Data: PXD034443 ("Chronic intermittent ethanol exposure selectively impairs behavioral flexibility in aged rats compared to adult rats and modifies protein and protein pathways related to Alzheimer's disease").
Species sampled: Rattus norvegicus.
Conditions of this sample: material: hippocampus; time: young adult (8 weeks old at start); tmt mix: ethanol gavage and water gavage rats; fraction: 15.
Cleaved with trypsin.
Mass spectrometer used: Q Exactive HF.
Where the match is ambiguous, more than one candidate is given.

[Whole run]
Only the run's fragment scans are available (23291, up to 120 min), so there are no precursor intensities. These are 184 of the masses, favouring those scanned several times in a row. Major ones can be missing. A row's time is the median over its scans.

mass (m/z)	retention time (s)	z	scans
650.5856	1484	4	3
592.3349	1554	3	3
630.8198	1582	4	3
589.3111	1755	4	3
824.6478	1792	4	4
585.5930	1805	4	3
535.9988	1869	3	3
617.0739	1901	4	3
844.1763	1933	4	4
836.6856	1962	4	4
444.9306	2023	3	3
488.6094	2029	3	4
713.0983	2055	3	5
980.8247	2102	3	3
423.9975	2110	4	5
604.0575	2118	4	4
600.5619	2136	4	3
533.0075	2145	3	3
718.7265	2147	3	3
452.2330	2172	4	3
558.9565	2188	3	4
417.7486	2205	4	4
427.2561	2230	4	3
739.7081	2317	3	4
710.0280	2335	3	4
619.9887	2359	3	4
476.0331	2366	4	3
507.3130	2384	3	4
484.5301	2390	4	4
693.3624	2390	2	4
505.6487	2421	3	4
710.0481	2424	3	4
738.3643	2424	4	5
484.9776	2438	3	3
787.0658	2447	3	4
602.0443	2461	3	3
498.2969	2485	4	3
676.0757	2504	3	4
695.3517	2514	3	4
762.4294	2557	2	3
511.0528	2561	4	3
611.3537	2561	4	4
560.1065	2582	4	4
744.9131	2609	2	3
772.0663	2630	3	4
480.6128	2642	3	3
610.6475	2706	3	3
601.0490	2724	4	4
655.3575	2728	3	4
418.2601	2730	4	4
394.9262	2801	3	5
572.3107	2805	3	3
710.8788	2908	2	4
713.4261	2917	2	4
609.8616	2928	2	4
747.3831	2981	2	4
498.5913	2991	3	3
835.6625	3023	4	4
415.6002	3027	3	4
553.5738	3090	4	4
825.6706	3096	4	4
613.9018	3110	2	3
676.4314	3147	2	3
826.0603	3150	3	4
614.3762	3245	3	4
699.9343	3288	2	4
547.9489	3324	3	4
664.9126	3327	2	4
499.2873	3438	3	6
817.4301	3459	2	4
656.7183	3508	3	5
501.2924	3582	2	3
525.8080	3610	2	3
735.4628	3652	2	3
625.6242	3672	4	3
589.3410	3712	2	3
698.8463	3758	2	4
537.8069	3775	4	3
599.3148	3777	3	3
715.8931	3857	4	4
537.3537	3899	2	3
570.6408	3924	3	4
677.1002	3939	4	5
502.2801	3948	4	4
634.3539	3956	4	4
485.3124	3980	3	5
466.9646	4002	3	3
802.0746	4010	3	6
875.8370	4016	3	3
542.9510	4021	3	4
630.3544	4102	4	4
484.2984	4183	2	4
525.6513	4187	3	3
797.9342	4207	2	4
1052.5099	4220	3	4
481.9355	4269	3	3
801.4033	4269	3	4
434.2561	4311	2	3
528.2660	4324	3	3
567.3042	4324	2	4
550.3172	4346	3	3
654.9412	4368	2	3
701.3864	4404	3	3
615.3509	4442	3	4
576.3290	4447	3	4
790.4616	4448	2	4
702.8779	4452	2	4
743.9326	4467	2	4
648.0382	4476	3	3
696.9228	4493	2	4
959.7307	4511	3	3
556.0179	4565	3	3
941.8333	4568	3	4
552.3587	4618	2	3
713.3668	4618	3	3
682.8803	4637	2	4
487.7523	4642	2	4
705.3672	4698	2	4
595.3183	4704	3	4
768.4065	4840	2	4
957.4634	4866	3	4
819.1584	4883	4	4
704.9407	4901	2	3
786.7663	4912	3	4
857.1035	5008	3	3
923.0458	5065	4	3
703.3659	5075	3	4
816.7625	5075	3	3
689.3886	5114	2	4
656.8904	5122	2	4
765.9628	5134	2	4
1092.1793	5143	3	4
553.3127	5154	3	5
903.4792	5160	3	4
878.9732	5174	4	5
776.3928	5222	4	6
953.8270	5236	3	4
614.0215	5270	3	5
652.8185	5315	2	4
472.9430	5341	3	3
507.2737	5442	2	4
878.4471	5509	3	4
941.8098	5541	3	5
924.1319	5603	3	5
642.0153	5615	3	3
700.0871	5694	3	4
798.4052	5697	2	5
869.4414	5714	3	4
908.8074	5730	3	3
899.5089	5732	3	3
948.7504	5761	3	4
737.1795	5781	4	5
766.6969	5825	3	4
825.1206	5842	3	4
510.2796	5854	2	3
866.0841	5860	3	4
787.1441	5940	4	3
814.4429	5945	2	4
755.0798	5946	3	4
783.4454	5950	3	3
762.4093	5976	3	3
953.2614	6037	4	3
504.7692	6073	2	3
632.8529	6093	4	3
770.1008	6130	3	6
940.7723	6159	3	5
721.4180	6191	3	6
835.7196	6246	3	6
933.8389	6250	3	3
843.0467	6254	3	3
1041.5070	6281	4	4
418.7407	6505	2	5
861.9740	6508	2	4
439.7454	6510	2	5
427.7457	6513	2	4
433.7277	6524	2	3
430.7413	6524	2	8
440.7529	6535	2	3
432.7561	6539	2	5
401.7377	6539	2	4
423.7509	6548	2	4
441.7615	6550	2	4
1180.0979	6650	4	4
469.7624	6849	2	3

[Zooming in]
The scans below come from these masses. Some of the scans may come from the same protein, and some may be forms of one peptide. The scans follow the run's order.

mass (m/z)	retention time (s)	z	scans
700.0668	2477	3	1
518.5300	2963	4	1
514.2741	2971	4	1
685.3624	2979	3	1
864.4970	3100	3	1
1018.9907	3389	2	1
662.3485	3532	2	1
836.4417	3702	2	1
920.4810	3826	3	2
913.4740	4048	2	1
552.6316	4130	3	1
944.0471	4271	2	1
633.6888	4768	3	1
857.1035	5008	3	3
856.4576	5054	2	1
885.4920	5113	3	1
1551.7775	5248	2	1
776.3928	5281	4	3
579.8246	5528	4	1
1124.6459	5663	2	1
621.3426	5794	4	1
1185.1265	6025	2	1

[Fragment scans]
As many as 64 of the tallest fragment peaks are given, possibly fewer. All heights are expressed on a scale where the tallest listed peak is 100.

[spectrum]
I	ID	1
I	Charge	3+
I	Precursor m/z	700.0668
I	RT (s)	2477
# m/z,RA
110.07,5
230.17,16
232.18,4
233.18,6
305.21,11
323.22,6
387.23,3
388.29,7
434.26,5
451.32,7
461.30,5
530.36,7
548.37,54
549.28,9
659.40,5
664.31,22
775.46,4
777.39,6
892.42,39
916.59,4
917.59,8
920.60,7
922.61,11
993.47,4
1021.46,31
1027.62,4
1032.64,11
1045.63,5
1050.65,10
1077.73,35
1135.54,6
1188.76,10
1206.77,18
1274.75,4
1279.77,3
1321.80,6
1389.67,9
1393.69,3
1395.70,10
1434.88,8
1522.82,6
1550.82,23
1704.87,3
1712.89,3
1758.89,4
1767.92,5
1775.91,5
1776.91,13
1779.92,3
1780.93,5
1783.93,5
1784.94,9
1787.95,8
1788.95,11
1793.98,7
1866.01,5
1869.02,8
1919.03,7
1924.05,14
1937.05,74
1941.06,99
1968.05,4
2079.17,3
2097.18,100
Candidates, best first:
1. [+304.2071]-EDDIDEPK[+304.2071]PK[+304.2071]	very strong, 99%
Assignments: 451.32 [y1+]; 548.37 [y2+]; 1077.73 [y4+]; 1206.77 [y5+]; 1321.80 [y6+]; 1434.88 [y7+]; 775.46 [y8++]; 434.26 [b1+]; 549.28 [b2+]; 664.31 [b3+]; 777.39 [b4+]; 892.42 [b5+]; 1021.46 [b6+]; 1550.82 [b8+]; 530.36 [y2-H2O+]; 1188.76 [y5-H2O+]; 993.47 [a6+]; 1522.82 [a8+]; 659.40 [EPK[+304.2071] internal]; 305.21 [cleaved tag]

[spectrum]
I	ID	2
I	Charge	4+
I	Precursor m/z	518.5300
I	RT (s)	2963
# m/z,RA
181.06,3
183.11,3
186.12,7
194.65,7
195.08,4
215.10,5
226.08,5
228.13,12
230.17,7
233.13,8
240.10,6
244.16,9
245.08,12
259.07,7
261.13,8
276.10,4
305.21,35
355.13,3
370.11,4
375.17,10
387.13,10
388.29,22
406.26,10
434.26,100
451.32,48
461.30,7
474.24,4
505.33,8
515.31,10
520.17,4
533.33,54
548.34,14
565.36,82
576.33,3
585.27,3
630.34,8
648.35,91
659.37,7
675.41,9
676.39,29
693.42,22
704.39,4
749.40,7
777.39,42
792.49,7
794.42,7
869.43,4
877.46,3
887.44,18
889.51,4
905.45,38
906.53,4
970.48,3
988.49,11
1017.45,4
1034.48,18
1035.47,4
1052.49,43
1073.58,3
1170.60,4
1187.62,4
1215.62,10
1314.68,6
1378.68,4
Candidates, best first:
1. [+304.2071]-EVDEQM[+15.9949]LNVQNK[+304.2071]	very strong, 99%
Assignments: 451.32 [y1+]; 565.36 [y2+]; 693.42 [y3+]; 792.49 [y4+]; 906.53 [y5+]; 434.26 [b1+]; 533.33 [b2+]; 648.35 [b3+]; 777.39 [b4+]; 905.45 [b5+]; 1052.49 [b6+]; 1378.68 [b9+]; 548.34 [y2-NH3+]; 675.41 [y3-H2O+]; 676.39 [y3-NH3+]; 889.51 [y5-NH3+]; 515.31 [b2-H2O+]; 630.34 [b3-H2O+]; 887.44 [b5-H2O+]; 988.49 [b6-CH4SO+]; 1034.48 [b6-H2O+]; 1035.47 [b6-NH3+]; 1215.62 [b8-CH4SO+]; 1314.68 [b9-CH4SO+]; 406.26 [a1+]; 505.33 [a2+]; 749.40 [a4+]; 877.46 [a5+]; 215.10 [VD internal]; 228.13 [LN internal]; 233.13 [M[+15.9949]L-CO internal]; 245.08 [DE internal]; 261.13 [M[+15.9949]L internal]; 276.10 [QM[+15.9949] internal]; 375.17 [M[+15.9949]LN internal]; 474.24 [M[+15.9949]LNV internal]; 520.17 [DEQM[+15.9949] internal]; 305.21 [cleaved tag]

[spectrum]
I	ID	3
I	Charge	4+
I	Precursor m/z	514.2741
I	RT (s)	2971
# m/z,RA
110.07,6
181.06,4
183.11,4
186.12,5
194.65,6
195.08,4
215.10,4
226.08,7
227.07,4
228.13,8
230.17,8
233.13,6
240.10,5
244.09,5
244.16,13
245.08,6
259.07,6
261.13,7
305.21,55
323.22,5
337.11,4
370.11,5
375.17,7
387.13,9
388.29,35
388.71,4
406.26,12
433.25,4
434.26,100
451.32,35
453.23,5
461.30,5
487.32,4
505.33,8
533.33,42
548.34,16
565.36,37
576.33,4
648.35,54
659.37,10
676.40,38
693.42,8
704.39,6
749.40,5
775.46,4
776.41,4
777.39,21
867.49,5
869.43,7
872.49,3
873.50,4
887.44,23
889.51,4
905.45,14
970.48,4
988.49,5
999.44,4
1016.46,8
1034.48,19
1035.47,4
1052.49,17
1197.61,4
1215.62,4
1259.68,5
Compared with scan 2, the neutral mass is about 17.02 Da lighter. Shared peaks include that scan's b1+, b2+, b3+, b4+, b5+, b6+, y1+ and y2+. Shifted by that mass: that scan's y3+ to 676.40, y4+ to 775.46, y5+ to 889.51.
Candidates, best first:
1. [+304.2071]-EVDEQM[+15.9949]LNVQ[-17.0265]NK[+304.2071]	moderate, 65%
2. [+304.2071]-EVDEQM[+15.9949]LN[-17.0265]VQNK[+304.2071]	very weak, 5%
3. none of these	very weak, 30%
The fragments leave the site open.
Assignments for the first candidate: 451.32 [y1+]; 565.36 [y2+]; 676.40 [y3+]; 775.46 [y4+]; 889.51 [y5+]; 434.26 [b1+]; 533.33 [b2+]; 648.35 [b3+]; 777.39 [b4+]; 905.45 [b5+]; 1052.49 [b6+]; 548.34 [y2-NH3+]; 659.37 [y3-NH3+]; 887.44 [b5-H2O+]; 988.49 [b6-CH4SO+]; 1034.48 [b6-H2O+]; 1035.47 [b6-NH3+]; 1215.62 [b8-CH4SO+]; 406.26 [a1+]; 505.33 [a2+]; 749.40 [a4+]; 215.10 [VD internal]; 226.08 [Q[-17.0265]N internal]; 227.07 [DE-H2O internal]; 228.13 [LN internal]; 233.13 [M[+15.9949]L-CO internal]; 245.08 [DE internal]; 261.13 [M[+15.9949]L internal]; 375.17 [M[+15.9949]LN internal]; 305.21 [cleaved tag]

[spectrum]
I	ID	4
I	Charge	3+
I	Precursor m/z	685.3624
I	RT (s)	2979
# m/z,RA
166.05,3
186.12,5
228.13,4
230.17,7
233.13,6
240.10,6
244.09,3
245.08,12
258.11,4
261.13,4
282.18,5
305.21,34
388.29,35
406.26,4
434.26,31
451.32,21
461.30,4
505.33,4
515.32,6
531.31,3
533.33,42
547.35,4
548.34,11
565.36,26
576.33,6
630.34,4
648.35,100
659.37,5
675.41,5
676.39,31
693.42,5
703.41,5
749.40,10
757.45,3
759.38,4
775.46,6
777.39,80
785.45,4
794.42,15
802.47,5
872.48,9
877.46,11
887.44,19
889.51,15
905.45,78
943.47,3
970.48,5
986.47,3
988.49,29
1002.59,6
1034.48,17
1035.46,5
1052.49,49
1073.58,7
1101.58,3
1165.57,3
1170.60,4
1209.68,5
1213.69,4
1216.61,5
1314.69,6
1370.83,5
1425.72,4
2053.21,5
Candidates, best first:
1. [+304.2071]-EVDEQM[+15.9949]LNVQ[-17.0265]NK[+304.2071]	weak, 45%
2. [+304.2071]-EVDEQM[+15.9949]LN[-17.0265]VQNK[+304.2071]	very weak, 20%
3. none of these	very weak, 35%
The fragments leave the site open.
Assignments for the first candidate: 451.32 [y1+]; 565.36 [y2+]; 676.39 [y3+]; 775.46 [y4+]; 889.51 [y5+]; 1002.59 [y6+]; 434.26 [b1+]; 533.33 [b2+]; 648.35 [b3+]; 777.39 [b4+]; 905.45 [b5+]; 1052.49 [b6+]; 1165.57 [b7+]; 547.35 [y2-H2O+]; 548.34 [y2-NH3+]; 659.37 [y3-NH3+]; 757.45 [y4-H2O+]; 872.48 [y5-NH3+]; 515.32 [b2-H2O+]; 630.34 [b3-H2O+]; 759.38 [b4-H2O+]; 887.44 [b5-H2O+]; 988.49 [b6-CH4SO+]; 1034.48 [b6-H2O+]; 1035.46 [b6-NH3+]; 1101.58 [b7-CH4SO+]; 1314.69 [b9-CH4SO+]; 1425.72 [b10-CH4SO+]; 406.26 [a1+]; 505.33 [a2+]; 749.40 [a4+]; 877.46 [a5+]; 228.13 [LN internal]; 233.13 [M[+15.9949]L-CO internal]; 240.10 [EQ-H2O internal]; 245.08 [DE internal]; 258.11 [EQ internal]; 261.13 [M[+15.9949]L internal]; 305.21 [cleaved tag]

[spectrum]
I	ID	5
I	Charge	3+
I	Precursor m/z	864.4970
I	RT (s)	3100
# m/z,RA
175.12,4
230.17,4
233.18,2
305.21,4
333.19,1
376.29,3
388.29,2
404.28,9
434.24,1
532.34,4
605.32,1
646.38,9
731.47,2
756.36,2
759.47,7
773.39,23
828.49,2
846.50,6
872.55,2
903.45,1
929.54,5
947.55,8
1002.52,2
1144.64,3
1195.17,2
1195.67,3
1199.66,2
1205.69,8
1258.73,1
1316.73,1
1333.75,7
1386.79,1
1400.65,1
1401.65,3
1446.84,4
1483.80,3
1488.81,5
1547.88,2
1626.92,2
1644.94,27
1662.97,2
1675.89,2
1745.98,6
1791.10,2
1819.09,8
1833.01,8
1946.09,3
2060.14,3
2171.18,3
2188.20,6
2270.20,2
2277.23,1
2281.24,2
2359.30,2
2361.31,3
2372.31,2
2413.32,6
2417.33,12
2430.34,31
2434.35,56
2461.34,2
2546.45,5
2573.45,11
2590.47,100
Candidates, best first:
1. [+304.2071]-VQNLSTPTLQK[+304.2071]PNQTSAR	very strong, 99%
Assignments: 175.12 [y1+]; 333.19 [y3+]; 434.24 [y4+]; 773.39 [y7+]; 1205.69 [y8+]; 1333.75 [y9+]; 1446.84 [y10+]; 1547.88 [y11+]; 1644.94 [y12+]; 1745.98 [y13+]; 1833.01 [y14+]; 1946.09 [y15+]; 2060.14 [y16+]; 2188.20 [y17+]; 404.28 [b1+]; 532.34 [b2+]; 646.38 [b3+]; 759.47 [b4+]; 846.50 [b5+]; 947.55 [b6+]; 1258.73 [b9+]; 1386.79 [b10+]; 1819.09 [b11+]; 756.36 [y7-NH3+]; 1316.73 [y9-NH3+]; 1626.92 [y12-H2O+]; 2171.18 [y17-NH3+]; 828.49 [b5-H2O+]; 929.54 [b6-H2O+]; 376.29 [a1+]; 731.47 [a4+]; 1791.10 [a11+]; 872.55 [PTLQK[+304.2071] internal]; 305.21 [cleaved tag]

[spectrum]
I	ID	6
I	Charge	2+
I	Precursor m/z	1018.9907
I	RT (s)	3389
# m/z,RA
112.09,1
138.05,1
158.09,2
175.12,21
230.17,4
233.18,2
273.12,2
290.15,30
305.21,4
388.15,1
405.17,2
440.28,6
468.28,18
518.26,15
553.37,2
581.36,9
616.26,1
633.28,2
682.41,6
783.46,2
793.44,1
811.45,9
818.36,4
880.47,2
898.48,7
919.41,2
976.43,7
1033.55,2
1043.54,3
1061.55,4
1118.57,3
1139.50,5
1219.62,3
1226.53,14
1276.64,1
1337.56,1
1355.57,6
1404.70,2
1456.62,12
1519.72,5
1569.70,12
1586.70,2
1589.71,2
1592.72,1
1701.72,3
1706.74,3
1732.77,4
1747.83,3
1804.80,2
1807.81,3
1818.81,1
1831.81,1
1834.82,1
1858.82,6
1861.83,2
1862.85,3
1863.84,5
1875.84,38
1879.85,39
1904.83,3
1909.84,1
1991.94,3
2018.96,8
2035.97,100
Candidates, best first:
1. [+304.2071]-YLTESYGTGQDIDDR	very strong, 99%
Assignments: 175.12 [y1+]; 290.15 [y2+]; 405.17 [y3+]; 518.26 [y4+]; 633.28 [y5+]; 818.36 [y7+]; 919.41 [y8+]; 976.43 [y9+]; 1139.50 [y10+]; 1226.53 [y11+]; 1355.57 [y12+]; 1456.62 [y13+]; 1569.70 [y14+]; 468.28 [b1+]; 581.36 [b2+]; 682.41 [b3+]; 811.45 [b4+]; 898.48 [b5+]; 1061.55 [b6+]; 1118.57 [b7+]; 1219.62 [b8+]; 1276.64 [b9+]; 1404.70 [b10+]; 1519.72 [b11+]; 1747.83 [b13+]; 1862.85 [b14+]; 158.09 [y1-NH3+]; 273.12 [y2-NH3+]; 388.15 [y3-NH3+]; 616.26 [y5-NH3+]; 1337.56 [y12-H2O+]; 793.44 [b4-H2O+]; 880.47 [b5-H2O+]; 1043.54 [b6-H2O+]; 440.28 [a1+]; 553.37 [a2+]; 783.46 [a4+]; 1033.55 [a6+]; 112.09 [imm(R-NH3)]; 305.21 [cleaved tag]

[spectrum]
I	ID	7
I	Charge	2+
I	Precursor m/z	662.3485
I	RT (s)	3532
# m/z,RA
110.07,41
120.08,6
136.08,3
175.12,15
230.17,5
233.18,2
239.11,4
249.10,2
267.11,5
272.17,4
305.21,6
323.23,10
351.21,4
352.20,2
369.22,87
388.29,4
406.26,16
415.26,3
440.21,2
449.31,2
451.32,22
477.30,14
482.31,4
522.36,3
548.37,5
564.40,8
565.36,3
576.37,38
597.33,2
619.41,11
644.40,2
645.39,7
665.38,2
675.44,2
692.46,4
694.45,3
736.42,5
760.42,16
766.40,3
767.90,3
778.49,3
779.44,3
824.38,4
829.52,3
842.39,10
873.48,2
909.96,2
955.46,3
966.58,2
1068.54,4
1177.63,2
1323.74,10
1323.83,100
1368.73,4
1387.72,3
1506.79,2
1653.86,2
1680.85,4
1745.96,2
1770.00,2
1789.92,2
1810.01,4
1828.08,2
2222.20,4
Candidates, best first:
1. [+304.2071]-TAVC[+47.9847]DIPPR	strong, 90%
Assignments: 175.12 [y1+]; 272.17 [y2+]; 369.22 [y3+]; 482.31 [y4+]; 597.33 [y5+]; 406.26 [b1+]; 477.30 [b2+]; 576.37 [b3+]; 842.39 [b5+]; 351.21 [y3-H2O+]; 352.20 [y3-NH3+]; 824.38 [b5-H2O+]; 548.37 [a3+]; 305.21 [cleaved tag]

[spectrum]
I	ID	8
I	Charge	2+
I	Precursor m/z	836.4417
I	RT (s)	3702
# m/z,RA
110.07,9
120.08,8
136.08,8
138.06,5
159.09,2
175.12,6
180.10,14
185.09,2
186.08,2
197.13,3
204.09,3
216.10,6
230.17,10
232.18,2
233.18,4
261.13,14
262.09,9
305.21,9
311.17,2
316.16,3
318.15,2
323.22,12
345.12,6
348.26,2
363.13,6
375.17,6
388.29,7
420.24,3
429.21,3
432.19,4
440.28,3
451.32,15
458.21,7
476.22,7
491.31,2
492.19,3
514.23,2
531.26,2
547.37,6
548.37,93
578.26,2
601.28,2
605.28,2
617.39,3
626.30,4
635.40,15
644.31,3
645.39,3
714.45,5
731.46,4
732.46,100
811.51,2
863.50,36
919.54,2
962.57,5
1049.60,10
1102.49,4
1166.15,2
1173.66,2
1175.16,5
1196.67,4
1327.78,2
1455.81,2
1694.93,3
Candidates, best first:
1. IM[+15.9949]NTFSVMPSPK[+304.2071]	very strong, 99%
Assignments: 451.32 [y1+]; 548.37 [y2+]; 635.40 [y3+]; 732.46 [y4+]; 863.50 [y5+]; 962.57 [y6+]; 1049.60 [y7+]; 1196.67 [y8+]; 261.13 [b2+]; 375.17 [b3+]; 476.22 [b4+]; 617.39 [y3-H2O+]; 714.45 [y4-H2O+]; 197.13 [b2-CH4SO+]; 311.17 [b3-CH4SO+]; 458.21 [b4-H2O+]; 605.28 [b5-H2O+]; 185.09 [PS internal]; 216.10 [NT internal]; 262.09 [M[+15.9949]N internal]; 345.12 [M[+15.9949]NT-H2O internal]; 363.13 [M[+15.9949]NT internal]; 120.08 [imm(F)]; 305.21 [cleaved tag]

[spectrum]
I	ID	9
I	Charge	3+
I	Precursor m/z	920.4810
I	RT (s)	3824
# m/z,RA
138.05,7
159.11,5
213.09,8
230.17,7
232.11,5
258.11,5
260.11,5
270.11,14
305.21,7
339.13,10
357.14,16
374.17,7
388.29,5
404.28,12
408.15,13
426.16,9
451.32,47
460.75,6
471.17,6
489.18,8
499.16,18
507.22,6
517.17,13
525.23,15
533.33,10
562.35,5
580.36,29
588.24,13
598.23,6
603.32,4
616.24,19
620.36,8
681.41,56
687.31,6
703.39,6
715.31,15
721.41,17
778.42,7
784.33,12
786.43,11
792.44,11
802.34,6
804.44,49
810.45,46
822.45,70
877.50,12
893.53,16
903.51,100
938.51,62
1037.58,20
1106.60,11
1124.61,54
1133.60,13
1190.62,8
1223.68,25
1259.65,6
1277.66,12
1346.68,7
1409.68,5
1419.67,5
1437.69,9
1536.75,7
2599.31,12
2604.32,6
Candidates, best first:
1. [+304.2071]-VESTTVPDGSC[+57.0215]VVSVQETEK[+304.2071]	very strong, 99%
Assignments: 451.32 [y1+]; 580.36 [y2+]; 681.41 [y3+]; 810.45 [y4+]; 938.51 [y5+]; 1037.58 [y6+]; 1124.61 [y7+]; 1223.68 [y8+]; 404.28 [b1+]; 533.33 [b2+]; 620.36 [b3+]; 721.41 [b4+]; 822.45 [b5+]; 1133.60 [b8+]; 1190.62 [b9+]; 1277.66 [b10+]; 1437.69 [b11+]; 1536.75 [b12+]; 562.35 [y2-H2O+]; 792.44 [y4-H2O+]; 460.75 [y5-H2O++]; 1106.60 [y7-H2O+]; 703.39 [b4-H2O+]; 804.44 [b5-H2O+]; 903.51 [b6-H2O+]; 1259.65 [b10-H2O+]; 1419.67 [b11-H2O+]; 1409.68 [a11+]; 213.09 [PD internal]; 232.11 [C[+57.0215]V-CO internal]; 258.11 [QE internal]; 260.11 [C[+57.0215]V internal]; 270.11 [PDG internal]; 357.14 [PDGS internal]; 517.17 [PDGSC[+57.0215] internal]; 616.24 [PDGSC[+57.0215]V internal]; 305.21 [cleaved tag]

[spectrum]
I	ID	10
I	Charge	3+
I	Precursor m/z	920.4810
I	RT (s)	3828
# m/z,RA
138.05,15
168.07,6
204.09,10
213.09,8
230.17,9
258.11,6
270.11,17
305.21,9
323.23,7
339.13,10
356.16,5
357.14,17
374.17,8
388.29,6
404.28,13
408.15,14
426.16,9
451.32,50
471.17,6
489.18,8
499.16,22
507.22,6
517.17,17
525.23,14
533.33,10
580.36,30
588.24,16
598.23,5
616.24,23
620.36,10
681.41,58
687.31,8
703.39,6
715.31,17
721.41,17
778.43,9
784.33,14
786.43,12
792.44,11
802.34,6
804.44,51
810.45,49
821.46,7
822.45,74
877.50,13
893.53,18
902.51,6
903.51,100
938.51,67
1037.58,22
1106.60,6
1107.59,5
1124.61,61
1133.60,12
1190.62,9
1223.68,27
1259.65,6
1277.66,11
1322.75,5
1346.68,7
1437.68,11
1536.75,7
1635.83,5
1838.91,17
The same precursor as scan 9 and at about the same time. The peaks in common include that scan's y1+, y2+, y3+, y4+, y5+, y6+, y7+ and y8+.
Candidates, best first:
1. [+304.2071]-VESTTVPDGSC[+57.0215]VVSVQETEK[+304.2071]	very strong, 99%
Assignments: 451.32 [y1+]; 580.36 [y2+]; 681.41 [y3+]; 810.45 [y4+]; 938.51 [y5+]; 1037.58 [y6+]; 1124.61 [y7+]; 1223.68 [y8+]; 1322.75 [y9+]; 1838.91 [y14+]; 404.28 [b1+]; 533.33 [b2+]; 620.36 [b3+]; 721.41 [b4+]; 822.45 [b5+]; 1133.60 [b8+]; 1190.62 [b9+]; 1277.66 [b10+]; 1437.68 [b11+]; 1536.75 [b12+]; 1635.83 [b13+]; 792.44 [y4-H2O+]; 1106.60 [y7-H2O+]; 1107.59 [y7-NH3+]; 703.39 [b4-H2O+]; 804.44 [b5-H2O+]; 903.51 [b6-H2O+]; 1259.65 [b10-H2O+]; 213.09 [PD internal]; 258.11 [QE internal]; 270.11 [PDG internal]; 357.14 [PDGS internal]; 517.17 [PDGSC[+57.0215] internal]; 616.24 [PDGSC[+57.0215]V internal]; 305.21 [cleaved tag]

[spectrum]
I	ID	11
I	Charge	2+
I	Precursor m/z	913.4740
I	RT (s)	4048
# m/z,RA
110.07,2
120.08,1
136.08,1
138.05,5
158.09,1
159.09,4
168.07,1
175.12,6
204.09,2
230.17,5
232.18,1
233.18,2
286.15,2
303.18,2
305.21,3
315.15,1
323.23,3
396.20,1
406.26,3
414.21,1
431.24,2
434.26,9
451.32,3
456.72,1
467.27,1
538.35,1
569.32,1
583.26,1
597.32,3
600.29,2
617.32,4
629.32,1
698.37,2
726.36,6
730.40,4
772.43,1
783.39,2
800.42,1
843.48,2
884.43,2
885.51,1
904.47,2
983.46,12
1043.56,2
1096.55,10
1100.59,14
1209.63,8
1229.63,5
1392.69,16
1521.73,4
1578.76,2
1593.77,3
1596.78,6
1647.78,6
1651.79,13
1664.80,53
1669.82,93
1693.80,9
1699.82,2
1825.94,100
Candidates, best first:
1. [+304.2071]-EYEGEAILWQQR	very strong, 99%
Assignments: 175.12 [y1+]; 303.18 [y2+]; 431.24 [y3+]; 617.32 [y4+]; 730.40 [y5+]; 843.48 [y6+]; 1043.56 [y8+]; 1100.59 [y9+]; 1229.63 [y10+]; 1392.69 [y11+]; 434.26 [b1+]; 597.32 [b2+]; 726.36 [b3+]; 783.39 [b4+]; 983.46 [b6+]; 1096.55 [b7+]; 1209.63 [b8+]; 158.09 [y1-NH3+]; 286.15 [y2-NH3+]; 414.21 [y3-NH3+]; 600.29 [y4-NH3+]; 406.26 [a1+]; 569.32 [a2+]; 698.37 [a3+]; 904.47 [precursor-H2O++]; 1825.94 [precursor+]; 136.08 [imm(Y)]; 159.09 [imm(W)]; 305.21 [cleaved tag]

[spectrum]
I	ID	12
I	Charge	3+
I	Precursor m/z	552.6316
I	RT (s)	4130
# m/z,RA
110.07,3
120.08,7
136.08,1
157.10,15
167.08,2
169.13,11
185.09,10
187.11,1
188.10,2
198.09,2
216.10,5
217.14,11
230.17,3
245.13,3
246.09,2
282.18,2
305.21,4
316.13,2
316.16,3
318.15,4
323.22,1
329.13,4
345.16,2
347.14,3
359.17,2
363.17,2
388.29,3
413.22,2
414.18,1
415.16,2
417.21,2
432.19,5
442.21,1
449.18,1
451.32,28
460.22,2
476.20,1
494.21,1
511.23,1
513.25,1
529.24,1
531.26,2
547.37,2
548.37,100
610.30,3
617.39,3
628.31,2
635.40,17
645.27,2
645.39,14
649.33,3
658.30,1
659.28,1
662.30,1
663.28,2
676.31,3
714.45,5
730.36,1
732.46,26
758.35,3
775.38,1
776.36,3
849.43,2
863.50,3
Against scan 8, the neutral mass is about 16.00 Da lighter. Recurring here: scan 8's y1+, y2+, y3+, y4+ and y5+. Moved by the same mass: scan 8's b2+ to 245.13, b3+ to 359.17, b4+ to 460.22.
Candidates, best first:
1. IMNTFSVMPSPK[+304.2071]	very strong, 99%
Assignments: 451.32 [y1+]; 548.37 [y2+]; 635.40 [y3+]; 732.46 [y4+]; 863.50 [y5+]; 245.13 [b2+]; 359.17 [b3+]; 460.22 [b4+]; 617.39 [y3-H2O+]; 714.45 [y4-H2O+]; 442.21 [b4-H2O+]; 676.31 [b6-H2O+]; 775.38 [b7-H2O+]; 776.36 [b7-NH3+]; 217.14 [a2+]; 157.10 [PS-CO internal]; 167.08 [PS-H2O internal]; 185.09 [PS internal]; 187.11 [SV internal]; 188.10 [NT-CO internal]; 198.09 [NT-H2O internal]; 216.10 [NT internal]; 246.09 [MN internal]; 316.13 [MPS internal]; 329.13 [MNT-H2O internal]; 345.16 [NTF-H2O internal]; 347.14 [MNT internal]; 363.17 [NTF internal]; 494.21 [MNTF internal]; 120.08 [imm(F)]; 305.21 [cleaved tag]

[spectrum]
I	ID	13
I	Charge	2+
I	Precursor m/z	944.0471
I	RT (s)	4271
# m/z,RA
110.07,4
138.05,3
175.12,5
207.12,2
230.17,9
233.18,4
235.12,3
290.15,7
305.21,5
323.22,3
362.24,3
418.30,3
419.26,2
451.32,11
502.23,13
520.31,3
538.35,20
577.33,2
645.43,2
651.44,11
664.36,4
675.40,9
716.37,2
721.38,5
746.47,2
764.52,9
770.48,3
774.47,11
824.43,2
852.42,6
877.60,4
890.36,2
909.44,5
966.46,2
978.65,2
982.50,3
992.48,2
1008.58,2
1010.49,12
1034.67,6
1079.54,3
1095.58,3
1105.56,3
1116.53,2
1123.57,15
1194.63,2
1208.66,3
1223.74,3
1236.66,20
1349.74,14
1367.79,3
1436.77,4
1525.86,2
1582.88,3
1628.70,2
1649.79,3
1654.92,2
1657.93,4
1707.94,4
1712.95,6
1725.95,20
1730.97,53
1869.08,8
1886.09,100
Candidates, best first:
1. [+304.2071]-GGTGSGMGTLLISK[+304.2071]	very strong, 99%
Assignments: 451.32 [y1+]; 538.35 [y2+]; 651.44 [y3+]; 764.52 [y4+]; 877.60 [y5+]; 978.65 [y6+]; 1223.74 [y9+]; 1367.79 [y11+]; 1525.86 [y13+]; 362.24 [b1+]; 419.26 [b2+]; 520.31 [b3+]; 577.33 [b4+]; 664.36 [b5+]; 721.38 [b6+]; 852.42 [b7+]; 909.44 [b8+]; 1010.49 [b9+]; 1123.57 [b10+]; 1236.66 [b11+]; 1349.74 [b12+]; 1436.77 [b13+]; 675.40 [y11-H2O++]; 992.48 [b9-H2O+]; 1105.56 [b10-H2O+]; 824.43 [a7+]; 982.50 [a9+]; 1095.58 [a10+]; 1208.66 [a11+]; 305.21 [cleaved tag]

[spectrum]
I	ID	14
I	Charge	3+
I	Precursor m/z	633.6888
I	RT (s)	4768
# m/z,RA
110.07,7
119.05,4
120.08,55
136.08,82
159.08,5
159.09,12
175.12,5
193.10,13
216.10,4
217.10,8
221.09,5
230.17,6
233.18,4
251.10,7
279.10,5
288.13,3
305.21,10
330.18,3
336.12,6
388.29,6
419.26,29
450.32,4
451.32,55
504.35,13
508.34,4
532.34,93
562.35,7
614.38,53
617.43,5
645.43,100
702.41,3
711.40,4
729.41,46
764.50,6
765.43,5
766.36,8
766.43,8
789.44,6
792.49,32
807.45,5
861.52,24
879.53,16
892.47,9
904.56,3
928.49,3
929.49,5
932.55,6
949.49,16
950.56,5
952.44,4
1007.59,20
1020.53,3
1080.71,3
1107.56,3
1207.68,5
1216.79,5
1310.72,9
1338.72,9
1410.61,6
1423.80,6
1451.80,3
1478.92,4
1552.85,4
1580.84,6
Candidates, best first:
1. [+304.2071]-NILFSAGYDYK[+304.2071]	very strong, 99%
Assignments: 451.32 [y1+]; 614.38 [y2+]; 729.41 [y3+]; 892.47 [y4+]; 949.49 [y5+]; 1020.53 [y6+]; 1107.56 [y7+]; 419.26 [b1+]; 532.34 [b2+]; 645.43 [b3+]; 792.49 [b4+]; 879.53 [b5+]; 950.56 [b6+]; 1007.59 [b7+]; 711.40 [y3-H2O+]; 861.52 [b5-H2O+]; 932.55 [b6-H2O+]; 504.35 [a2+]; 617.43 [a3+]; 764.50 [a4+]; 159.08 [SA internal]; 193.10 [GY-CO internal]; 216.10 [SAG internal]; 221.09 [GY internal]; 251.10 [YD-CO internal]; 279.10 [YD internal]; 336.12 [GYD internal]; 120.08 [imm(F)]; 136.08 [imm(Y)]; 305.21 [cleaved tag]

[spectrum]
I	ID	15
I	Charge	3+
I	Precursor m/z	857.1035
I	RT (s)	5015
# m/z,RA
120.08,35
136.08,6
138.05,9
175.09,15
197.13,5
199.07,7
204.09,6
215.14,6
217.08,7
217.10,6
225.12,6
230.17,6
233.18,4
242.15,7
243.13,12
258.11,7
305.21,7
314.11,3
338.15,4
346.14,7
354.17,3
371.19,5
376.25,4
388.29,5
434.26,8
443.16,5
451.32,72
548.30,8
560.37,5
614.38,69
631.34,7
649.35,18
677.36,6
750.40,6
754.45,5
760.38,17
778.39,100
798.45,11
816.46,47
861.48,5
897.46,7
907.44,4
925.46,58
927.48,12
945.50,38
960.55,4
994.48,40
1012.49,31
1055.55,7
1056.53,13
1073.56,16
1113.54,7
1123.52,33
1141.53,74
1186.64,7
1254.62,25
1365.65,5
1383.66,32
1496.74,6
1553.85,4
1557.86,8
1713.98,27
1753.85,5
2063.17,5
Candidates, best first: unidentified

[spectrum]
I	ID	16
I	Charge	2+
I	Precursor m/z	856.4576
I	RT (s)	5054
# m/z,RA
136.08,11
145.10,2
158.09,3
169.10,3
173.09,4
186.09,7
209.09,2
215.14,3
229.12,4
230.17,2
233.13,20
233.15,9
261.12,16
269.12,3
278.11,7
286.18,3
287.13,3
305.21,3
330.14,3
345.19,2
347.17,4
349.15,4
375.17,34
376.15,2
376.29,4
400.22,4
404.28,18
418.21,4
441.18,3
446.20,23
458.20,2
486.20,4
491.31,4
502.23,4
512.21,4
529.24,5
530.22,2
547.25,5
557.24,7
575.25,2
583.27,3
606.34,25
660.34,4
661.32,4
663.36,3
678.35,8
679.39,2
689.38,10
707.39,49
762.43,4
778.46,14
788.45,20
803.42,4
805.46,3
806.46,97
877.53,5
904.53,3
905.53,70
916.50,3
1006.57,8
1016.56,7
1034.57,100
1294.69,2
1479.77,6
Candidates, best first:
1. [+304.2071]-VSDTVVEPYNATL	very strong, 99%
Assignments: 233.15 [y2+]; 678.35 [y6+]; 404.28 [b1+]; 491.31 [b2+]; 606.34 [b3+]; 707.39 [b4+]; 806.46 [b5+]; 905.53 [b6+]; 1034.57 [b7+]; 1294.69 [b9+]; 1479.77 [b11+]; 215.14 [y2-H2O+]; 286.18 [y3-H2O+]; 400.22 [y4-H2O+]; 660.34 [y6-H2O+]; 661.32 [y6-NH3+]; 689.38 [b4-H2O+]; 788.45 [b5-H2O+]; 1016.56 [b7-H2O+]; 376.29 [a1+]; 679.39 [a4+]; 778.46 [a5+]; 877.53 [a6+]; 1006.57 [a7+]; 145.10 [AT-CO internal]; 158.09 [NA-CO internal]; 173.09 [AT internal]; 186.09 [NA internal]; 229.12 [VE internal]; 233.13 [PY-CO internal]; 261.12 [PY internal]; 269.12 [NAT-H2O internal]; 278.11 [YN internal]; 287.13 [NAT internal]; 349.15 [YNA internal]; 375.17 [PYN internal]; 446.20 [PYNA internal]; 547.25 [PYNAT internal]; 136.08 [imm(Y)]; 305.21 [cleaved tag]

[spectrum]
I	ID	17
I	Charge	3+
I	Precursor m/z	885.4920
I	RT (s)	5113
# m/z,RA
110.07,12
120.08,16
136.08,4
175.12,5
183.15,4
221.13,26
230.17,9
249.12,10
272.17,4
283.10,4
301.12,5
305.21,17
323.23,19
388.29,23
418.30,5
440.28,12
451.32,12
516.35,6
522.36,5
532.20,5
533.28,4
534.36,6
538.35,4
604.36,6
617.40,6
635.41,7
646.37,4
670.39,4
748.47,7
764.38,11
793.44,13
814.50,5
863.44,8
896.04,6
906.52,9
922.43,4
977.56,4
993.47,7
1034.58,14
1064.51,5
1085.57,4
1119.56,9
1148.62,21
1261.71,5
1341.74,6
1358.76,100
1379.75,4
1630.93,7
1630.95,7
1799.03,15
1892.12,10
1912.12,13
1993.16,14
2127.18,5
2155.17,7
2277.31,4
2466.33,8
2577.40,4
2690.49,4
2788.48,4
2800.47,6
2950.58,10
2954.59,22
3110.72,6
Candidates, best first:
1. TFEGNLTTK[+304.2071]PINGAIFIFNPR	very strong, 99%
Assignments: 175.12 [y1+]; 272.17 [y2+]; 533.28 [y4+]; 646.37 [y5+]; 793.44 [y6+]; 906.52 [y7+]; 977.56 [y8+]; 1034.58 [y9+]; 1148.62 [y10+]; 1261.71 [y11+]; 1358.76 [y12+]; 896.04 [y13++]; 1892.12 [y14+]; 1993.16 [y15+]; 2277.31 [y18+]; 249.12 [b2+]; 1341.74 [y12-NH3+]; 532.20 [b5-NH3+]; 221.13 [a2+]; 283.10 [EGN-H2O internal]; 301.12 [EGN internal]; 516.35 [TK[+304.2071]-H2O internal]; 534.36 [TK[+304.2071] internal]; 617.40 [TTK[+304.2071]-H2O internal]; 635.41 [TTK[+304.2071] internal]; 120.08 [imm(F)]; 305.21 [cleaved tag]

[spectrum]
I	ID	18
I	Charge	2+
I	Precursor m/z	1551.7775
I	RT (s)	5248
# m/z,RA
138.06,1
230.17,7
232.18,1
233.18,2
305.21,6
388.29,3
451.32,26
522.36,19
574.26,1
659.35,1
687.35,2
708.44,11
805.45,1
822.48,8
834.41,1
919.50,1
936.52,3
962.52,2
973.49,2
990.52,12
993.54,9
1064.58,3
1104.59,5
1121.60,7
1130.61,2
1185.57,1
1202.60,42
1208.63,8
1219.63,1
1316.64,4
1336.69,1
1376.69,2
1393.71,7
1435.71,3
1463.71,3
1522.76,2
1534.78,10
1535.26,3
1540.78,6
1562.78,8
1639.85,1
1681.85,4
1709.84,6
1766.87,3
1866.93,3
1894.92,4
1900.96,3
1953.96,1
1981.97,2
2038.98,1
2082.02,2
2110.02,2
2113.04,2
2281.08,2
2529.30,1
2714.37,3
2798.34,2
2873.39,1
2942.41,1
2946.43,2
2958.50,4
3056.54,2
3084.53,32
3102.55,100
Candidates, best first:
1. SGPFGQIFRPDNFVFGQSGAGNNWAK[+304.2071]	very strong, 99%
Assignments: 451.32 [y1+]; 522.36 [y2+]; 708.44 [y3+]; 822.48 [y4+]; 936.52 [y5+]; 993.54 [y6+]; 1064.58 [y7+]; 1121.60 [y8+]; 1208.63 [y9+]; 1336.69 [y10+]; 1393.71 [y11+]; 1540.78 [y12+]; 1639.85 [y13+]; 1900.96 [y15+]; 2113.04 [y17+]; 2529.30 [y20+]; 2714.37 [y22+]; 2958.50 [y24+]; 574.26 [b6+]; 687.35 [b7+]; 834.41 [b8+]; 990.52 [b9+]; 1202.60 [b11+]; 1316.64 [b12+]; 1463.71 [b13+]; 1562.78 [b14+]; 1709.84 [b15+]; 1766.87 [b16+]; 1894.92 [b17+]; 1981.97 [b18+]; 2038.98 [b19+]; 2110.02 [b20+]; 2281.08 [b22+]; 805.45 [y4-NH3+]; 919.50 [y5-NH3+]; 1376.69 [y11-NH3+]; 1522.76 [y12-H2O+]; 973.49 [b9-NH3+]; 1185.57 [b11-NH3+]; 659.35 [a7+]; 962.52 [a9+]; 1435.71 [a13+]; 1534.78 [a14+]; 1681.85 [a15+]; 1866.93 [a17+]; 1953.96 [a18+]; 2082.02 [a20+]; 3102.55 [precursor+]; 305.21 [cleaved tag]

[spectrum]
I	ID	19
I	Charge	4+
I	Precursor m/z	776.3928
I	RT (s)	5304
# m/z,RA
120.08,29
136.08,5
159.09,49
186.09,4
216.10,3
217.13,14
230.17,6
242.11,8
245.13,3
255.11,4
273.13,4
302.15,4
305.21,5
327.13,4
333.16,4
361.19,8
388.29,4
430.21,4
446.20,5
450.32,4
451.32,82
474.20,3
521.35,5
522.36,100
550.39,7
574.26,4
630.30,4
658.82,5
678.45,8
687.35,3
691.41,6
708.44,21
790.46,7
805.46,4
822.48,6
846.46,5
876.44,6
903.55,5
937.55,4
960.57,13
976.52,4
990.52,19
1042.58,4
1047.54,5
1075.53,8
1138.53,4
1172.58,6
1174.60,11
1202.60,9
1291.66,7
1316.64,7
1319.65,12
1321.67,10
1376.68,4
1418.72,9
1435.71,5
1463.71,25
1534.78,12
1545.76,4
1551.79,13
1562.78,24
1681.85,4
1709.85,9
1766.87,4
Same neutral mass as scan 18, at another charge. Shared peaks include scan 18's b13+, b14+, b15+, b16+, y1+, y2+, y3+ and y4+.
Candidates, best first:
1. SGPFGQIFRPDNFVFGQSGAGNNWAK[+304.2071]	very strong, 99%
Assignments: 451.32 [y1+]; 522.36 [y2+]; 708.44 [y3+]; 822.48 [y4+]; 242.11 [b3+]; 446.20 [b5+]; 574.26 [b6+]; 687.35 [b7+]; 990.52 [b9+]; 1202.60 [b11+]; 1316.64 [b12+]; 658.82 [b12++]; 1463.71 [b13+]; 1562.78 [b14+]; 1709.85 [b15+]; 1766.87 [b16+]; 691.41 [y3-NH3+]; 805.46 [y4-NH3+]; 976.52 [y6-NH3+]; 1376.68 [y11-NH3+]; 1545.76 [b14-NH3+]; 1174.60 [a11+]; 1435.71 [a13+]; 1534.78 [a14+]; 1681.85 [a15+]; 1551.79 [precursor++]; 186.09 [GQ internal]; 216.10 [QS internal]; 217.13 [PF-CO internal]; 245.13 [PF internal]; 302.15 [GPF internal]; 327.13 [PDN internal]; 333.16 [FGQ internal]; 361.19 [NFV internal]; 430.21 [PFGQ internal]; 474.20 [PDNF internal]; 120.08 [imm(F)]; 159.09 [imm(W)]; 305.21 [cleaved tag]

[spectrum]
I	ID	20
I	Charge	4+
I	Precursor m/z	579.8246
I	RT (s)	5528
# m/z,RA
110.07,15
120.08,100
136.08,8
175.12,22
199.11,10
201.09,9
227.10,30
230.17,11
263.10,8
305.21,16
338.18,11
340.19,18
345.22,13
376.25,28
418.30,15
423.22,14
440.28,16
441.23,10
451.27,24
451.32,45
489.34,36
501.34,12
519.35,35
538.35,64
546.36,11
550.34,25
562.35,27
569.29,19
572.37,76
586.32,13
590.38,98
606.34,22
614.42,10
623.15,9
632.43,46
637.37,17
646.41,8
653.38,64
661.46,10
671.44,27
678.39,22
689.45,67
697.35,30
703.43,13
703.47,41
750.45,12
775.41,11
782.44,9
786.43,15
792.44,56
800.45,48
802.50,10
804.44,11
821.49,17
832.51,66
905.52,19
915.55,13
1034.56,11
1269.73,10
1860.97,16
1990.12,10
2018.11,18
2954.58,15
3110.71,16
Candidates, best first:
1. [+304.2071]-ALTVPELTQQMFDSK[+304.2071]	very strong, 99%
Assignments: 451.32 [y1+]; 538.35 [y2+]; 653.38 [y3+]; 800.45 [y4+]; 376.25 [b1+]; 489.34 [b2+]; 590.38 [b3+]; 689.45 [b4+]; 915.55 [b6+]; 782.44 [y4-H2O+]; 572.37 [b3-H2O+]; 671.44 [b4-H2O+]; 661.46 [a4+]; 199.11 [PE-CO internal]; 227.10 [PE internal]; 263.10 [FD internal]; 340.19 [PEL internal]; 441.23 [PELT internal]; 569.29 [PELTQ internal]; 697.35 [PELTQQ internal]; 120.08 [imm(F)]; 305.21 [cleaved tag]
Probably co-isolated: [+304.2071]-LTLAELNQVLYR (3+), giving 175.12 [y1+]; 338.18 [y2+]; 451.27 [y3+]; 519.35 [b2+]; 550.34 [y4+]; 632.43 [b3+]; 678.39 [y5+]; 703.47 [b4+]; 792.44 [y6+]; 832.51 [b5+]; 905.52 [y7+]; 1034.56 [y8+]

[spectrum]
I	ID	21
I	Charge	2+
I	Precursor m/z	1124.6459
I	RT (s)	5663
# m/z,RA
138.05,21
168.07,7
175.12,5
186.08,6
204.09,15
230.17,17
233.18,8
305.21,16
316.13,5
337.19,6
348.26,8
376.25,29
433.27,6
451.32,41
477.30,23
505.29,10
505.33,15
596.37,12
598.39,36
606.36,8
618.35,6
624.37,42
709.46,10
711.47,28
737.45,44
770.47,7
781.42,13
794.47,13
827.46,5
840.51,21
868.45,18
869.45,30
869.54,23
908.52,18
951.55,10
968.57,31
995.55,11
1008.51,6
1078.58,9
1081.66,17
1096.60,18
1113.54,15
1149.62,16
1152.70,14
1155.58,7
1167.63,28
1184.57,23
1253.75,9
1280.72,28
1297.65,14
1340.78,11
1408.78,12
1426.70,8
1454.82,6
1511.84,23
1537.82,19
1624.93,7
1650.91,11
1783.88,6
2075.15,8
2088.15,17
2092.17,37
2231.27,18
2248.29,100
Candidates, best first:
1. [+304.2071]-ATFIGNSTAIQELFK[+304.2071]	very strong, 99%
Assignments: 451.32 [y1+]; 598.39 [y2+]; 711.47 [y3+]; 840.51 [y4+]; 968.57 [y5+]; 1081.66 [y6+]; 1152.70 [y7+]; 1253.75 [y8+]; 1340.78 [y9+]; 1454.82 [y10+]; 1511.84 [y11+]; 1624.93 [y12+]; 376.25 [b1+]; 477.30 [b2+]; 624.37 [b3+]; 737.45 [b4+]; 794.47 [b5+]; 908.52 [b6+]; 995.55 [b7+]; 1096.60 [b8+]; 1167.63 [b9+]; 1280.72 [b10+]; 1408.78 [b11+]; 1537.82 [b12+]; 1650.91 [b13+]; 951.55 [y5-NH3+]; 606.36 [b3-H2O+]; 1078.58 [b8-H2O+]; 1149.62 [b9-H2O+]; 348.26 [a1+]; 596.37 [a3+]; 709.46 [a4+]; 2248.29 [precursor+]; 305.21 [cleaved tag]

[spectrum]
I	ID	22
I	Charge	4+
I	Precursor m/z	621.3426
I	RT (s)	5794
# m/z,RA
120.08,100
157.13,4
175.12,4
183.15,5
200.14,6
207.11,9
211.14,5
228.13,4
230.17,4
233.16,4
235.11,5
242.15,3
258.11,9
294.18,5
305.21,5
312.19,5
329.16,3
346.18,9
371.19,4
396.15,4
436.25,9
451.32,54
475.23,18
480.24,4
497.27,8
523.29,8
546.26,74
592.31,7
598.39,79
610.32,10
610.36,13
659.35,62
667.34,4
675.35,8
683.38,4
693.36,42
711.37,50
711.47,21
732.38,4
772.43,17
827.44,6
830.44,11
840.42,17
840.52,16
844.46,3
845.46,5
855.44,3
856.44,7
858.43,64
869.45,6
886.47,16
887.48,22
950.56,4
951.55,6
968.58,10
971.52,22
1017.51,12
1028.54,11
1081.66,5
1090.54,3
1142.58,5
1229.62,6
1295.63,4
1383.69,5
Candidates, best first:
1. [+304.2071]-MSSTFIGNSTAIQELFK[+304.2071]	strong, 90%
Assignments: 451.32 [y1+]; 598.39 [y2+]; 711.47 [y3+]; 840.52 [y4+]; 968.58 [y5+]; 1081.66 [y6+]; 436.25 [b1+]; 523.29 [b2+]; 610.32 [b3+]; 711.37 [b4+]; 858.43 [b5+]; 971.52 [b6+]; 1028.54 [b7+]; 1142.58 [b8+]; 1229.62 [b9+]; 950.56 [y5-H2O+]; 951.55 [y5-NH3+]; 592.31 [b3-H2O+]; 693.36 [b4-H2O+]; 840.42 [b5-H2O+]; 1383.69 [b11-H2O+]; 683.38 [a4+]; 830.44 [a5+]; 242.15 [IQ internal]; 258.11 [QE internal]; 371.19 [IQE internal]; 120.08 [imm(F)]; 305.21 [cleaved tag]

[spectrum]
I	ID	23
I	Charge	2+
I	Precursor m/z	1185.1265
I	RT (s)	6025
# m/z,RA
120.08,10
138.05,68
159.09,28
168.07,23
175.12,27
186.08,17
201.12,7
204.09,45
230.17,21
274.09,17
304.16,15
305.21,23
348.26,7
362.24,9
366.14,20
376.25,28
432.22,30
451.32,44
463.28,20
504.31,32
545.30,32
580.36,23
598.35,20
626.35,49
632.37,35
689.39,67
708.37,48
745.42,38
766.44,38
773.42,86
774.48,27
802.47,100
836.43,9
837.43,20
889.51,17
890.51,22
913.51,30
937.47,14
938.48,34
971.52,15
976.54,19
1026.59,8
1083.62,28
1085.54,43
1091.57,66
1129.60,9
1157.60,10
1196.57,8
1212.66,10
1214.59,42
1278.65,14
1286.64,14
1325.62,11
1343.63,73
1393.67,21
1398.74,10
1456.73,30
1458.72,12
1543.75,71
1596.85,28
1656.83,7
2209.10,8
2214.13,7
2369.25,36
Candidates, best first:
1. [+304.2071]-GTYFPTWEGLFWEK[+304.2071]	very strong, 99%
Assignments: 451.32 [y1+]; 580.36 [y2+]; 766.44 [y3+]; 913.51 [y4+]; 1026.59 [y5+]; 1083.62 [y6+]; 1212.66 [y7+]; 1398.74 [y8+]; 1596.85 [y10+]; 362.24 [b1+]; 463.28 [b2+]; 626.35 [b3+]; 773.42 [b4+]; 971.52 [b6+]; 1157.60 [b7+]; 1286.64 [b8+]; 598.35 [a3+]; 745.42 [a4+]; 1129.60 [a7+]; 2369.25 [precursor+]; 120.08 [imm(F)]; 159.09 [imm(W)]; 305.21 [cleaved tag]

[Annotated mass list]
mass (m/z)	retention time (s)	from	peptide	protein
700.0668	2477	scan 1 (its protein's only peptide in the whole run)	[+304.2071]-EDDIDEPK[+304.2071]PK[+304.2071]	Ccar1 (rests on one peptide)
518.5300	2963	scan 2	[+304.2071]-EVDEQM[+15.9949]LNVQNK[+304.2071]	Tubb2b (or a close relative)
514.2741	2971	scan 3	[+304.2071]-EVDEQM[+15.9949]LNVQ[-17.0265]NK[+304.2071] (uncertain)	Tubb2b (or a close relative), if the peptide is right
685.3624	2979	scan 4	[+304.2071]-EVDEQM[+15.9949]LNVQ[-17.0265]NK[+304.2071] (only a guess)	Tubb2b (or a close relative), if the peptide is right
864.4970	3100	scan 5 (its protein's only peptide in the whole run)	[+304.2071]-VQNLSTPTLQK[+304.2071]PNQTSAR	Aqp4 (rests on one peptide)
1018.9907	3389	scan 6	[+304.2071]-YLTESYGTGQDIDDR	Myo6
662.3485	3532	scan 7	[+304.2071]-TAVC[+47.9847]DIPPR	Tubb2b (or a close relative)
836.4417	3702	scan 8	IM[+15.9949]NTFSVMPSPK[+304.2071]	Tubb2b (or a close relative)
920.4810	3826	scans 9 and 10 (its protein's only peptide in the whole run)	[+304.2071]-VESTTVPDGSC[+57.0215]VVSVQETEK[+304.2071]	Adat2 (rests on one peptide)
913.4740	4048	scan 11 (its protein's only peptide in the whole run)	[+304.2071]-EYEGEAILWQQR	Ppp1r16b (rests on one peptide)
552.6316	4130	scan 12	IMNTFSVMPSPK[+304.2071]	Tubb2b (or a close relative)
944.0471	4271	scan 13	[+304.2071]-GGTGSGMGTLLISK[+304.2071]	Tubb2b (or a close relative)
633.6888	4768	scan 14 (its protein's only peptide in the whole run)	[+304.2071]-NILFSAGYDYK[+304.2071]	Coro2b (rests on one peptide)
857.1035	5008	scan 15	unlabelled	-
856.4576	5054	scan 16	[+304.2071]-VSDTVVEPYNATL	Tubb2b (or a close relative)
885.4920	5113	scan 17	TFEGNLTTK[+304.2071]PINGAIFIFNPR	Prpf8
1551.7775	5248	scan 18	SGPFGQIFRPDNFVFGQSGAGNNWAK[+304.2071]	Tubb2b (or a close relative)
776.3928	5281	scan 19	SGPFGQIFRPDNFVFGQSGAGNNWAK[+304.2071]	Tubb2b (or a close relative)
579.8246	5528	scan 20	[+304.2071]-ALTVPELTQQMFDSK[+304.2071]	Tubb2b (or a close relative)
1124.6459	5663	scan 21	[+304.2071]-ATFIGNSTAIQELFK[+304.2071]	Tubb2b (or a close relative)
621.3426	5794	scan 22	[+304.2071]-MSSTFIGNSTAIQELFK[+304.2071]	Tubb3
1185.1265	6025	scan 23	[+304.2071]-GTYFPTWEGLFWEK[+304.2071]	Prpf8

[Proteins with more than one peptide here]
- Scans 2, 7, 8, 12, 13, 16, 18, 19, 20 and 21: 8 peptides of Tubulin beta-2B chain (Tubb2b, Q3KRE8). These scans cover residues 78-103, 141-154, 163-187, 283-297, 325-336, 351-359 and 365-379 of its 445 residues. Each could also come from a close relative. Scans 3 and 4 may belong here too.
- Scans 17 and 23: 2 peptides of Pre-mRNA-processing-splicing factor 8 (Prpf8, G3V6H2). These scans cover residues 1492-1505 and 1793-1813 of its 2335 residues.